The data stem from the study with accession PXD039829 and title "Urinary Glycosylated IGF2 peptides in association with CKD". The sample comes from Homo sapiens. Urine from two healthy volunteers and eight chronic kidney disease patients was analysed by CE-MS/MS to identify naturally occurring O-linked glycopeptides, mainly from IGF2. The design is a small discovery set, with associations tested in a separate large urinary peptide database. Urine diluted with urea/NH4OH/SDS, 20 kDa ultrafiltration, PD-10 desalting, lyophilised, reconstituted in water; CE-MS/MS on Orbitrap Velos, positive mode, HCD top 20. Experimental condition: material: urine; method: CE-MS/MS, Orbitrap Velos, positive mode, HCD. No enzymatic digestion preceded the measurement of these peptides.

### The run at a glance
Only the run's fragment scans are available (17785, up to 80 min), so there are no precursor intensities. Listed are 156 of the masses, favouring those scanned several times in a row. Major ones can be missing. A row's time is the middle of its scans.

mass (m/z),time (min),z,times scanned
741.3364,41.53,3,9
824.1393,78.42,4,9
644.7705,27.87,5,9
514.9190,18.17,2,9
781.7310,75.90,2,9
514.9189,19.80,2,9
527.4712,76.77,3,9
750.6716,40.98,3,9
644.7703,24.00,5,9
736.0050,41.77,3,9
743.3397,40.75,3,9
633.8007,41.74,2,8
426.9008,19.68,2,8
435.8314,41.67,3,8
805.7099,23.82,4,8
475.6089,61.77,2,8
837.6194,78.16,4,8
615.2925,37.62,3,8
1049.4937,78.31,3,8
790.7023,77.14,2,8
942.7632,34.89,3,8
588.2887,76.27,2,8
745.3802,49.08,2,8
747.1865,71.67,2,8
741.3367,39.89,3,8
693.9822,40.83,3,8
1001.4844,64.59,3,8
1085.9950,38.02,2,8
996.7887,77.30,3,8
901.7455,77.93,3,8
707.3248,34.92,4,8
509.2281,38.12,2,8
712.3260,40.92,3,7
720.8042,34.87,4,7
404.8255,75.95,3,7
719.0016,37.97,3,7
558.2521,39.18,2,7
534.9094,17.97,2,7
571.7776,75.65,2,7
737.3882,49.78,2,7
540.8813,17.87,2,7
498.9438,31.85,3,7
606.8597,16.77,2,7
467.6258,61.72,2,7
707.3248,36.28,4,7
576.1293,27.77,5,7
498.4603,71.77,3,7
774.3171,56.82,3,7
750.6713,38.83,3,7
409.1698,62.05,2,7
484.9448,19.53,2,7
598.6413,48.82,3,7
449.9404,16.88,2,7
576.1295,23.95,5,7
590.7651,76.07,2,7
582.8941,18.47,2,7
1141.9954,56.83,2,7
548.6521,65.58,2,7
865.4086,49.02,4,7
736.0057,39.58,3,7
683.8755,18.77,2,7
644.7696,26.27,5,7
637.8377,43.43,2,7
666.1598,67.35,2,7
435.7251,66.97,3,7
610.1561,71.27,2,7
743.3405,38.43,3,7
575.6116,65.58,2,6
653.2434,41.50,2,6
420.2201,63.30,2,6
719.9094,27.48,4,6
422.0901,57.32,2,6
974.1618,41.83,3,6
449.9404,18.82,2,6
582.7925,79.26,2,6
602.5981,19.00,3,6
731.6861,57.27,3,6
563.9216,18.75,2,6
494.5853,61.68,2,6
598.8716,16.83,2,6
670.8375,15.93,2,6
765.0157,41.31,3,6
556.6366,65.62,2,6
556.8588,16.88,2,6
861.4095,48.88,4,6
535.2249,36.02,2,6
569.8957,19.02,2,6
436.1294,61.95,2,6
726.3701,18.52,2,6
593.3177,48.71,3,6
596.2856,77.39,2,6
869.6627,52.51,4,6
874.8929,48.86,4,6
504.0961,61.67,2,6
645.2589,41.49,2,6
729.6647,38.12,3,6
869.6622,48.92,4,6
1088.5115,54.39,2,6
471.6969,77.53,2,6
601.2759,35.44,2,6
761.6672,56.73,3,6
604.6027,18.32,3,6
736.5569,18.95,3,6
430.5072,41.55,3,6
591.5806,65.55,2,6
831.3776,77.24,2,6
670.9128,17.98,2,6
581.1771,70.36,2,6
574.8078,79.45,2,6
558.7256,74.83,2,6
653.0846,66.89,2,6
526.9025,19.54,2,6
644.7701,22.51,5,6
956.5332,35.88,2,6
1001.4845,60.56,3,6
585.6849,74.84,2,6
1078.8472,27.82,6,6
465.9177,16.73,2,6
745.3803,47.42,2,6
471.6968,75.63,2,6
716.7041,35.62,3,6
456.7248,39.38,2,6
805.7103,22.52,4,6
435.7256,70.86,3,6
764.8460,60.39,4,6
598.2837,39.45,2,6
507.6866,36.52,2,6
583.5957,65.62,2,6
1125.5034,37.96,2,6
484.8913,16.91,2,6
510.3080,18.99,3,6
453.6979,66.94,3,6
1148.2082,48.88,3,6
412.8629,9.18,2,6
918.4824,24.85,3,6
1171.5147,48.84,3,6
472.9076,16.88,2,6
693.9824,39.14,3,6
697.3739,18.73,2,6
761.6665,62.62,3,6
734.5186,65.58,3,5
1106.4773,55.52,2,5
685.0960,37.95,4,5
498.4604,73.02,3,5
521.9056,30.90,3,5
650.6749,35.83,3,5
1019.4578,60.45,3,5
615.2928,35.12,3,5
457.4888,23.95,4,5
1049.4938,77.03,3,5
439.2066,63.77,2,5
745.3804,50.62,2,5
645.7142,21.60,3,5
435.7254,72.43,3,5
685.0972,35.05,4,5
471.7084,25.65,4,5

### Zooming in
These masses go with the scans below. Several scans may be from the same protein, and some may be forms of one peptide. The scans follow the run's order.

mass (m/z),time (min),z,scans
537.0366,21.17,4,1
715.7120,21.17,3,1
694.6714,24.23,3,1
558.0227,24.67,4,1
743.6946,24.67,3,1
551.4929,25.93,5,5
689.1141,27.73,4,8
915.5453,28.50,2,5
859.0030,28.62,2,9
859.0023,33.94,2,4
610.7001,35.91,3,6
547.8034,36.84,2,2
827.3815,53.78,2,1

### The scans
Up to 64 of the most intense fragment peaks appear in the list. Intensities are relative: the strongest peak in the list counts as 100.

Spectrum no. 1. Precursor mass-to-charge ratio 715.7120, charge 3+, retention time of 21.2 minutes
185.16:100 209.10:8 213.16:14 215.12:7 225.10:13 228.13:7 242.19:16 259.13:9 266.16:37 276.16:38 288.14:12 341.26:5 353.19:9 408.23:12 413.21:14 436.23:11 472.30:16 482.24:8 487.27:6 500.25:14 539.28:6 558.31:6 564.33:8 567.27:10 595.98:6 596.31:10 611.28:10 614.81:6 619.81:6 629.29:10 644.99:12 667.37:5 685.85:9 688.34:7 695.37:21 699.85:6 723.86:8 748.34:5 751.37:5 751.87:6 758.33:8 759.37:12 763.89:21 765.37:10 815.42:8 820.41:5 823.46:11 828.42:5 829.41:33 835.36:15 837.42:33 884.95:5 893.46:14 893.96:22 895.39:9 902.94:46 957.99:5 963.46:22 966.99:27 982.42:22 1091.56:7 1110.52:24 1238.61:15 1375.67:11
Labelled peaks: 276.16 (y2), 413.21 (y3), 500.25 (y4), 629.29 (y5), 758.33 (y6), 895.39 (y7), 982.42 (y8), 1110.52 (y9), 1238.61 (y10), 619.81 (y10^2), 1375.67 (y11), 688.34 (y11^2), 723.86 (y12^2), 759.37 (y13^2), 837.42 (y15^2), 902.94 (y16^2), 966.99 (y17^2), 644.99 (y17^3), 213.16 (b2), 341.26 (b3), 472.30 (b4), 259.13 (y2-17), 482.24 (y4-18), 611.28 (y5-18), 828.42 (y15-18^2), 957.99 (y17-18^2), 228.13 (b4-17^2), 185.16 (a2), 209.10 (internal-AH), 225.10 (internal-SH), 242.19 (internal-IK), 266.16 (internal-HK), 288.14 (internal-MGV), 353.19 (internal-KSH), 408.23 (internal-AAHK)
Top candidate: VIKMGVAAHKKSHEESHKE
Probability: 0.99
Source protein: Protein S100-A8 (S100A8, P05109)

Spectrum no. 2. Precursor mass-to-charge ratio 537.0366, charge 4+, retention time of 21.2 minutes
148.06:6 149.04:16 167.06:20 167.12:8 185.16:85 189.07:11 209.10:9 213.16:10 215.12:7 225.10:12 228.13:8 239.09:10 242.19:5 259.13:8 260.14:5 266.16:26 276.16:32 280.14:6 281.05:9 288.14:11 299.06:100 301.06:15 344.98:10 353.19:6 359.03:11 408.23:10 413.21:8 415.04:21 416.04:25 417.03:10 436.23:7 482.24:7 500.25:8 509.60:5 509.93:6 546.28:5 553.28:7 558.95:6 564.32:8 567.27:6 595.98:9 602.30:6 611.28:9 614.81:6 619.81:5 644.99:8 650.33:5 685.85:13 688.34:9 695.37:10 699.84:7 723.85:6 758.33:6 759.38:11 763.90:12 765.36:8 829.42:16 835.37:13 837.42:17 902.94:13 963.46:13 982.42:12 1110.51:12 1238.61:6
Same neutral mass as scan 1, at another charge and at about the same time. Recurring here: that scan's y10, y10^2, y11^2, y12^2, y13^2, y15^2, y16^2 and y17^3.
Labelled peaks: 148.06 (y1), 276.16 (y2), 413.21 (y3), 500.25 (y4), 758.33 (y6), 982.42 (y8), 1110.51 (y9), 1238.61 (y10), 619.81 (y10^2), 688.34 (y11^2), 723.85 (y12^2), 759.38 (y13^2), 837.42 (y15^2), 902.94 (y16^2), 602.30 (y16^3), 644.99 (y17^3), 213.16 (b2), 259.13 (y2-17), 482.24 (y4-18), 611.28 (y5-18), 185.16 (a2), 228.13 (internal-GVA), 280.14 (internal-AAH), 288.14 (internal-MGV), 353.19 (internal-KSH), 408.23 (internal-AAHK)
Top candidate: VIKMGVAAHKKSHEESHKE
Probability: 0.99
Source protein: Protein S100-A8 (S100A8, P05109)

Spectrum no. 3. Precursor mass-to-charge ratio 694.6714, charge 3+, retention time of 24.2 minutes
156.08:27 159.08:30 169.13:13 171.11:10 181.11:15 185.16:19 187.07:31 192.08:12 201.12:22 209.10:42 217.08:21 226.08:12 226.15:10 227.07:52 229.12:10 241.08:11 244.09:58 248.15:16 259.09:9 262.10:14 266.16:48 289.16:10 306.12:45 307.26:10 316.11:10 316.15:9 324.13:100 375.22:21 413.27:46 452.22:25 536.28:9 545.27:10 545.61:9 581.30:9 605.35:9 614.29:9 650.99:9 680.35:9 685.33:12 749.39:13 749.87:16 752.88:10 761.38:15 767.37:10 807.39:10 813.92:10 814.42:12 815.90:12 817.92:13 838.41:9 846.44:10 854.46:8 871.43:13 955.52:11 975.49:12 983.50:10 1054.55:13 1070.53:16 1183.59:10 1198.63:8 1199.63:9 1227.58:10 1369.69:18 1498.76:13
Labelled peaks: 262.10 (y2), 815.90 (y14^2), 187.07 (b2), 324.13 (b3), 452.22 (b4), 767.37 (b7), 838.41 (b8), 761.38 (b13^2), 817.92 (b14^2), 846.44 (b15^2), 975.49 (b17^2), 244.09 (y2-18), 545.27 (y9-18^2), 1227.58 (y10-17), 614.29 (y10-17^2), 807.39 (y14-17^2), 871.43 (y15-17^2), 306.12 (b3-18), 159.08 (a2), 316.11 (internal-GEE), 316.15 (internal-SEV)
Top candidate: DAHKSEVAHRFKDLGEEN
Probability: 0.99
Source protein: Albumin (ALB, P02768)

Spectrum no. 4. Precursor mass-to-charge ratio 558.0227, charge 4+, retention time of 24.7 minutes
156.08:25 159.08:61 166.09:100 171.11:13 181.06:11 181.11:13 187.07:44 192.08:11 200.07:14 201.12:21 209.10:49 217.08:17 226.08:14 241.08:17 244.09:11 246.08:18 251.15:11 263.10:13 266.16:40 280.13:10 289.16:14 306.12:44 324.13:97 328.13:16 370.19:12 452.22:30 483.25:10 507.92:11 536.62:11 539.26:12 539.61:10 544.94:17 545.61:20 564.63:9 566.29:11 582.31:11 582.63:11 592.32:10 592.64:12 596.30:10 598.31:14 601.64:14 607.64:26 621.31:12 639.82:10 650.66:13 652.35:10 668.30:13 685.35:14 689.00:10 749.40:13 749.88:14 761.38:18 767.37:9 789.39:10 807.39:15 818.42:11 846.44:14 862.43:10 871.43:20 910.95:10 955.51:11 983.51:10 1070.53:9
Compared with scan 3, the neutral mass is about 147.07 Da heavier. Recurring here: that scan's b2, b3, b4, b7, b13^2 and b15^2.
Labelled peaks: 166.09 (y1), 280.13 (y2), 187.07 (b2), 324.13 (b3), 452.22 (b4), 539.26 (b5), 668.30 (b6), 767.37 (b7), 566.29 (b10^2), 639.82 (b11^2), 761.38 (b13^2), 507.92 (b13^3), 545.61 (b14^3), 846.44 (b15^2), 564.63 (b15^3), 910.95 (b16^2), 607.64 (b16^3), 650.66 (b17^3), 263.10 (y2-17), 306.12 (b3-18), 159.08 (a2), 171.11 (internal-VA), 181.11 (internal-AH-28), 209.10 (internal-AH), 217.08 (internal-SE), 226.08 (internal-EN-18), 244.09 (internal-EN), 266.16 (internal-HK)
Top candidate: DAHKSEVAHRFKDLGEENF
Probability: 0.99
Source protein: Albumin (ALB, P02768)

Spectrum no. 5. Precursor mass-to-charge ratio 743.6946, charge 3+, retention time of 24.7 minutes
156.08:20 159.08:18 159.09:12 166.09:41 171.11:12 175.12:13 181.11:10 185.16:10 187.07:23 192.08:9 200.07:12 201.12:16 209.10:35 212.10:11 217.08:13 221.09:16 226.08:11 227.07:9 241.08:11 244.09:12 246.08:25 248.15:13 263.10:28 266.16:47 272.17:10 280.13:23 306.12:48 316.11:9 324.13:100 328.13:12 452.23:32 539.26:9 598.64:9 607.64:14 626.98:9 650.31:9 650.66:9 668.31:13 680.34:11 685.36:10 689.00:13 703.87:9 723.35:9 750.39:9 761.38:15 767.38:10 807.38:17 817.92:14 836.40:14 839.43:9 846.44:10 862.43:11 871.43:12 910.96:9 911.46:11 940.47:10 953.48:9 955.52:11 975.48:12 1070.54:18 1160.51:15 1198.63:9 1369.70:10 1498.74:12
The same neutral mass as scan 4, at another charge and at about the same time. Shared peaks include that scan's b5, b6, b7, b13^2, b15^2, b16^2, y1 and y2.
Labelled peaks: 166.09 (y1), 280.13 (y2), 953.48 (y16^2), 187.07 (b2), 324.13 (b3), 452.23 (b4), 539.26 (b5), 668.31 (b6), 767.38 (b7), 975.48 (b9), 703.87 (b12^2), 761.38 (b13^2), 817.92 (b14^2), 846.44 (b15^2), 910.96 (b16^2), 263.10 (y2-17), 723.35 (y12-17^2), 306.12 (b3-18), 159.08 (a2), 171.11 (internal-VA), 181.11 (internal-AH-28), 209.10 (internal-AH), 217.08 (internal-SE), 226.08 (internal-EN-18), 244.09 (internal-EN), 266.16 (internal-HK), 316.11 (internal-GEE), 911.46 (b16^2 iso1)
Top candidate: DAHKSEVAHRFKDLGEENF
Probability: 0.99
Source protein: Albumin (ALB, P02768)

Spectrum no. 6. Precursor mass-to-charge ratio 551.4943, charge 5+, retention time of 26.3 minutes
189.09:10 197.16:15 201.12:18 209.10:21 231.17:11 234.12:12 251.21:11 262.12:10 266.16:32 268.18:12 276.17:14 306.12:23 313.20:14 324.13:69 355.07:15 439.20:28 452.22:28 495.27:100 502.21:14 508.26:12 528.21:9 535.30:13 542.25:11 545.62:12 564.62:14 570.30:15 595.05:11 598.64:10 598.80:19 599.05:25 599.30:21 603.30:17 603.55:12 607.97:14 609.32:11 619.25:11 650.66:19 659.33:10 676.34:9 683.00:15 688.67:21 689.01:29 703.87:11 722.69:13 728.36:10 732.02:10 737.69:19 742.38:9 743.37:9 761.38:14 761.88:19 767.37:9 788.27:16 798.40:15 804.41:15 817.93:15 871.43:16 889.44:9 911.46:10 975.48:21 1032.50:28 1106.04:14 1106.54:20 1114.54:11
Compared with scan 5, the neutral mass is about 524.37 Da heavier. The peaks in common include scan 5's b3, b4, b7, b9, b12^2, b13^2 and b14^2.
Labelled peaks: 231.17 (y2), 324.13 (b3), 452.22 (b4), 767.37 (b7), 975.48 (b9), 703.87 (b12^2), 761.38 (b13^2), 817.93 (b14^2), 545.62 (b14^3), 564.62 (b15^3), 650.66 (b17^3), 1032.50 (b18^2), 688.67 (b18^3), 1106.04 (b19^2), 737.69 (b19^3), 306.12 (b3-18), 1114.54 (b10-17), 689.01 (b18^3 iso1), 761.88 (b13^2 iso1), 1106.54 (b19^2 iso1)
Top candidate: DAHKSEVAHRFKDLGEENFKALVL
Probability: 0.99
Source protein: Albumin (ALB, P02768)

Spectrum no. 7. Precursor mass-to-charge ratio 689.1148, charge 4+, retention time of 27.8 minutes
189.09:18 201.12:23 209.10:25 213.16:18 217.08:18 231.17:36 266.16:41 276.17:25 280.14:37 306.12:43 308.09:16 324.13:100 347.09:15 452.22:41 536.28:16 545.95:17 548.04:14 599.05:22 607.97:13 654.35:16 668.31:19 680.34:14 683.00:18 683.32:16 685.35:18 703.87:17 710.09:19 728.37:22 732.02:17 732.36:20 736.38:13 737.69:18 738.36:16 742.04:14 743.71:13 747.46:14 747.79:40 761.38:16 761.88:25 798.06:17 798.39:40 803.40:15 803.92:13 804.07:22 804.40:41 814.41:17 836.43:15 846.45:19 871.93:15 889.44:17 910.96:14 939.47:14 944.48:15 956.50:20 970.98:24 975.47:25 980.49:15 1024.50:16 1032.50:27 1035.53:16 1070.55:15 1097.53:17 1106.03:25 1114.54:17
Same neutral mass as scan 6, at another charge, but 2 min later. The peaks in common include scan 6's b4, b9, b12^2, b13^2, b18^2, b19^2, b19^3 and y2.
Labelled peaks: 231.17 (y2), 324.13 (b3), 452.22 (b4), 668.31 (b6), 280.14 (b8^3), 975.47 (b9), 703.87 (b12^2), 761.38 (b13^2), 846.45 (b15^2), 910.96 (b16^2), 1032.50 (b18^2), 1106.03 (b19^2), 737.69 (b19^3), 804.07 (b21^3), 213.16 (y2-18), 306.12 (b3-18), 1114.54 (b10-17), 1097.53 (b19-17^2), 761.88 (b13^2 iso1), 804.40 (b21^3 iso1)
Top candidate: DAHKSEVAHRFKDLGEENFKALVL
Probability: 0.99
Source protein: Albumin (ALB, P02768)

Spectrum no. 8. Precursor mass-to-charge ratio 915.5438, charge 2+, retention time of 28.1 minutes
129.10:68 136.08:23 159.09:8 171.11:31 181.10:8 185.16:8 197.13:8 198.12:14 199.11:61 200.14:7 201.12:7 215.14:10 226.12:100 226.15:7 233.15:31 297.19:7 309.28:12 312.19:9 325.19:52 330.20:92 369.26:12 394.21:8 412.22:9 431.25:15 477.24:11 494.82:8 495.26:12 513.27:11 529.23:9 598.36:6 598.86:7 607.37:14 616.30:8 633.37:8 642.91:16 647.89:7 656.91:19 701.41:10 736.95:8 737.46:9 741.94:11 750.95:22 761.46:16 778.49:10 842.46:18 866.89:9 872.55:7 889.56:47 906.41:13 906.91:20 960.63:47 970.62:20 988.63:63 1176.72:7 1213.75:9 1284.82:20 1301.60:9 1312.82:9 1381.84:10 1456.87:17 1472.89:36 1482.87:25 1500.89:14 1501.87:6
Labelled peaks: 233.15 (y2), 330.20 (y3), 431.25 (y4), 842.46 (y8), 369.26 (b3), 633.37 (b5), 761.46 (b6), 889.56 (b7), 988.63 (b8), 494.82 (b8^2), 1213.75 (b10), 607.37 (b10^2), 656.91 (b11^2), 1500.89 (b13), 750.95 (b13^2), 215.14 (y2-18), 312.19 (y3-18), 970.62 (b8-18), 598.36 (b10-18^2), 598.86 (b10-17^2), 1381.84 (b12-18), 1482.87 (b13-18), 741.94 (b13-18^2), 185.16 (a2), 960.63 (a8), 1472.89 (a13), 171.11 (internal-TP-28), 181.10 (internal-TP-18), 197.13 (internal-VP), 198.12 (internal-PQ-28), 199.11 (internal-TP), 226.12 (internal-PQ), 325.19 (internal-VPQ), 412.22 (internal-PQVS), 513.27 (internal-PQVST), 136.08 (Imm-Y)
Top candidate: LVRYTKKVPQVSTPTL
Probability: 0.99
Source protein: Albumin (ALB, P02768)

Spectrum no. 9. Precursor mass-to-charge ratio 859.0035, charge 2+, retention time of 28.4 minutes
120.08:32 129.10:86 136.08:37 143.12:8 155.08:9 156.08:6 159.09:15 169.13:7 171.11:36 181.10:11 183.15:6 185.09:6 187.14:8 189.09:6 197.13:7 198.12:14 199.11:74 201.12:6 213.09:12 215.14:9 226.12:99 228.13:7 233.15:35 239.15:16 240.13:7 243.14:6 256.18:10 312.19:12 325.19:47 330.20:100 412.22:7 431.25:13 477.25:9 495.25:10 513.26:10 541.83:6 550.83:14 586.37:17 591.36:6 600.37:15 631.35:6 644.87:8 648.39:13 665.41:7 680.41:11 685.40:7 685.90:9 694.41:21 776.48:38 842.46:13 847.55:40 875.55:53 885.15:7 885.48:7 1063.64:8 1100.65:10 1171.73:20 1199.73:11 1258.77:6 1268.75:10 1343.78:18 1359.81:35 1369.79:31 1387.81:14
Relative to scan 8, the neutral mass is about 113.08 Da lighter. Recurring here: scan 8's y2, y3, y4 and y8. Shifted by that mass: scan 8's b3 to 256.18 (b2 here), b6 to 648.39 (b5 here), b7 to 776.48 (b6 here), b8 to 875.55 (b7 here), b10 to 1100.65 (b9 here).
Labelled peaks: 233.15 (y2), 330.20 (y3), 431.25 (y4), 842.46 (y8), 256.18 (b2), 648.39 (b5), 776.48 (b6), 875.55 (b7), 1100.65 (b9), 550.83 (b9^2), 1199.73 (b10), 600.37 (b10^2), 1387.81 (b12), 694.41 (b12^2), 215.14 (y2-18), 312.19 (y3-18), 239.15 (b2-17), 631.35 (b5-17), 541.83 (b9-18^2), 591.36 (b10-18^2), 1268.75 (b11-18), 1369.79 (b12-18), 685.40 (b12-18^2), 685.90 (b12-17^2), 847.55 (a7), 1171.73 (a10), 1359.81 (a12), 169.13 (internal-VP-28), 171.11 (internal-TP-28), 181.10 (internal-TP-18), 189.09 (internal-ST), 197.13 (internal-VP), 198.12 (internal-PQ-28), 199.11 (internal-TP), 226.12 (internal-PQ), 228.13 (internal-QV), 325.19 (internal-VPQ), 412.22 (internal-PQVS), 513.26 (internal-PQVST), 136.08 (Imm-Y)
Top candidate: VRYTKKVPQVSTPTL
Probability: 0.99
Source protein: Albumin (ALB, P02768)

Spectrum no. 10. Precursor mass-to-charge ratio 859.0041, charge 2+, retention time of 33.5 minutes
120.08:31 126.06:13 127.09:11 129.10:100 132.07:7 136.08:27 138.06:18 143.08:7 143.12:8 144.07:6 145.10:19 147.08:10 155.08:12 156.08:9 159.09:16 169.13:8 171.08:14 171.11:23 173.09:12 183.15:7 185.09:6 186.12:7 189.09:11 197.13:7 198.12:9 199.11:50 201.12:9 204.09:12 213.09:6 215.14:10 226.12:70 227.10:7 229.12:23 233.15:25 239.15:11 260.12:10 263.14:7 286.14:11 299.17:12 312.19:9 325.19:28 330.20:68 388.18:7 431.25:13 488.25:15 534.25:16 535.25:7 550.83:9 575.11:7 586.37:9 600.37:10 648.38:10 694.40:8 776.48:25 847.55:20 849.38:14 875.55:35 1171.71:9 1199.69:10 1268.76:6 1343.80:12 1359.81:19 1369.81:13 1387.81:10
The same precursor as scan 9, but 5 min later. The peaks in common include scan 9's b7, b9^2, b10^2, b12, b12^2, y2, y3 and y4.
Labelled peaks: 233.15 (y2), 330.20 (y3), 431.25 (y4), 648.38 (b5), 776.48 (b6), 875.55 (b7), 550.83 (b9^2), 600.37 (b10^2), 1387.81 (b12), 694.40 (b12^2), 215.14 (y2-18), 312.19 (y3-18), 239.15 (b2-17), 1268.76 (b11-18), 1369.81 (b12-18), 847.55 (a7), 1359.81 (a12), 286.14 (internal-STP), 325.19 (internal-VPQ), 136.08 (Imm-Y)
Top candidate: VRYTKKVPQVSTPTL
Probability: 0.99
Source protein: Albumin (ALB, P02768)

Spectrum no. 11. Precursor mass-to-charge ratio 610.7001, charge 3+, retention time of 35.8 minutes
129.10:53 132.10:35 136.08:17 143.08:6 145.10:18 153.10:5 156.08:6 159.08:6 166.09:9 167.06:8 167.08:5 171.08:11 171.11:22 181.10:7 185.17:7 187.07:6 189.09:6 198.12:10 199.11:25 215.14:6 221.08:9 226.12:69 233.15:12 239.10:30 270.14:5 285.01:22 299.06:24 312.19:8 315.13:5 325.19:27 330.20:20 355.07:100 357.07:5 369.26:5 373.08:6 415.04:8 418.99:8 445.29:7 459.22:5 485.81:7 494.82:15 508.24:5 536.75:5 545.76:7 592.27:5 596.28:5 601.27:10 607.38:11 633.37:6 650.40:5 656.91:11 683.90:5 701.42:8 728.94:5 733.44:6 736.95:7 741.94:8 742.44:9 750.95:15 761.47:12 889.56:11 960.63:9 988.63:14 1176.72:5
The same neutral mass as scan 8, in a different charge state, but 8 min later. The peaks in common include scan 8's b7, b8, b8^2, b10^2, b11^2, b13^2, y2 and y3.
Labelled peaks: 132.10 (y1), 233.15 (y2), 330.20 (y3), 369.26 (b3), 633.37 (b5), 761.47 (b6), 889.56 (b7), 445.29 (b7^2), 988.63 (b8), 494.82 (b8^2), 607.38 (b10^2), 656.91 (b11^2), 750.95 (b13^2), 215.14 (y2-18), 312.19 (y3-18), 485.81 (b8-18^2), 741.94 (b13-18^2), 742.44 (b13-17^2), 185.17 (a2), 960.63 (a8), 325.19 (internal-VPQ), 136.08 (Imm-Y)
Top candidate: LVRYTKKVPQVSTPTL
Probability: 0.99
Source protein: Albumin (ALB, P02768)

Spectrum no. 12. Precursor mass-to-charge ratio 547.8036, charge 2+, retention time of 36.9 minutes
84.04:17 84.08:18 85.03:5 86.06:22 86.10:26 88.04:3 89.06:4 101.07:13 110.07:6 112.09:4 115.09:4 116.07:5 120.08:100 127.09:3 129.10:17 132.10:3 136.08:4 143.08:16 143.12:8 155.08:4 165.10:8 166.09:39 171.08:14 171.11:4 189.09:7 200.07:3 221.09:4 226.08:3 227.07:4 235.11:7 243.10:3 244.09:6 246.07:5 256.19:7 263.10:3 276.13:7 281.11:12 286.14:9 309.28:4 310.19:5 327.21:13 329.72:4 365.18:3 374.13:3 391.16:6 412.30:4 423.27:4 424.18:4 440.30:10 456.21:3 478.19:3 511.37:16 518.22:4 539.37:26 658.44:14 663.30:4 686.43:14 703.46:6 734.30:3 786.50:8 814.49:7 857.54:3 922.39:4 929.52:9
Labelled peaks: 166.09 (y1), 281.11 (y2), 171.11 (b2), 327.21 (b3), 440.30 (b4), 539.37 (b5), 686.43 (b6), 814.49 (b7), 929.52 (b8), 263.10 (y2-18), 391.16 (y3-18), 310.19 (b3-17), 423.27 (b4-17), 143.12 (a2), 412.30 (a4), 511.37 (a5), 658.44 (a6), 786.50 (a7), 244.09 (internal-QD), 276.13 (internal-FQ), 84.04 (Imm-Q-17), 86.10 (Imm-L/I), 88.04 (Imm-D), 101.07 (Imm-Q), 112.09 (Imm-R-17), 120.08 (Imm-F)
Top candidate: AVRLVFQDF
Probability: 0.98
Source protein: Complement C1r subcomponent-like protein (C1RL, Q9NZP8)

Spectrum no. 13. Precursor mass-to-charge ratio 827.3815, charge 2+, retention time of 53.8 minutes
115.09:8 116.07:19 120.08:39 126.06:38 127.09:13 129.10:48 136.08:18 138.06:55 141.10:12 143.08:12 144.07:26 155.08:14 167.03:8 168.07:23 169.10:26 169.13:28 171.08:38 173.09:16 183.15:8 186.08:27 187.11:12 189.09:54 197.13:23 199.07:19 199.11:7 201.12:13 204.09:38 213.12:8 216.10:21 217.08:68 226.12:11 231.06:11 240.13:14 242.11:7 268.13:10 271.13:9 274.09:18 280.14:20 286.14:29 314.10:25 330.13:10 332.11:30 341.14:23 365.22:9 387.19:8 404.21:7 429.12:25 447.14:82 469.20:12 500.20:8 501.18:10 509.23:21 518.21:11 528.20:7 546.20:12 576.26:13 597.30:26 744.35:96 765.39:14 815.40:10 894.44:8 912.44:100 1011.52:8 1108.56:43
Labelled peaks: 404.21 (y3), 576.26 (y5), 744.35 (y7), 815.40 (y8), 912.44 (y9), 1011.52 (y10), 1108.56 (y11), 217.08 (b2), 332.11 (b3), 447.14 (b4), 546.20 (b5), 387.19 (y3-17), 894.44 (y9-18), 199.07 (b2-18), 314.10 (b3-18), 429.12 (b4-18), 528.20 (b5-18), 189.09 (a2), 518.21 (a5), 141.10 (internal-PA-28), 169.10 (internal-PA), 169.13 (internal-VP-28), 197.13 (internal-VP), 226.12 (internal-PAG), 231.06 (internal-DD), 240.13 (internal-APA), 330.13 (internal-DDV), 341.14 (internal-PAGD), 365.22 (internal-PVPA), 469.20 (internal-PAGDQ), 509.23 (internal-PAPAGD), 597.30 (internal-PAGDQK)
Top candidate: DTDDVPVPAPAGDQKE
Probability: 0.99
Source protein: Nucleobindin-1 (NUCB1, Q02818)

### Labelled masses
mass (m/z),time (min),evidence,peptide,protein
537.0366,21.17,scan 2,VIKMGVAAHKKSHEESHKE,S100A8
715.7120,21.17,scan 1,VIKMGVAAHKKSHEESHKE,S100A8
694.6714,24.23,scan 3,DAHKSEVAHRFKDLGEEN,ALB
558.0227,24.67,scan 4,DAHKSEVAHRFKDLGEENF,ALB
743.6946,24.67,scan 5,DAHKSEVAHRFKDLGEENF,ALB
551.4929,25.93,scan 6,DAHKSEVAHRFKDLGEENFKALVL,ALB
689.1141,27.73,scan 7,DAHKSEVAHRFKDLGEENFKALVL,ALB
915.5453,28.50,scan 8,LVRYTKKVPQVSTPTL,ALB
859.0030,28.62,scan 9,VRYTKKVPQVSTPTL,ALB
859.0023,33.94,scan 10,VRYTKKVPQVSTPTL,ALB
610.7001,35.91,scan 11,LVRYTKKVPQVSTPTL,ALB
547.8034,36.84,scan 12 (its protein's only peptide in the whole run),AVRLVFQDF,C1RL (rests on one peptide)
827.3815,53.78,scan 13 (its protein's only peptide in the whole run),DTDDVPVPAPAGDQKE,NUCB1 (rests on one peptide)

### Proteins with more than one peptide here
- Scans 3, 4, 5, 6, 7, 8, 9, 10 and 11: 5 peptides of Albumin (ALB, P02768). These scans cover residues 25-48 and 432-447 of its 609 residues.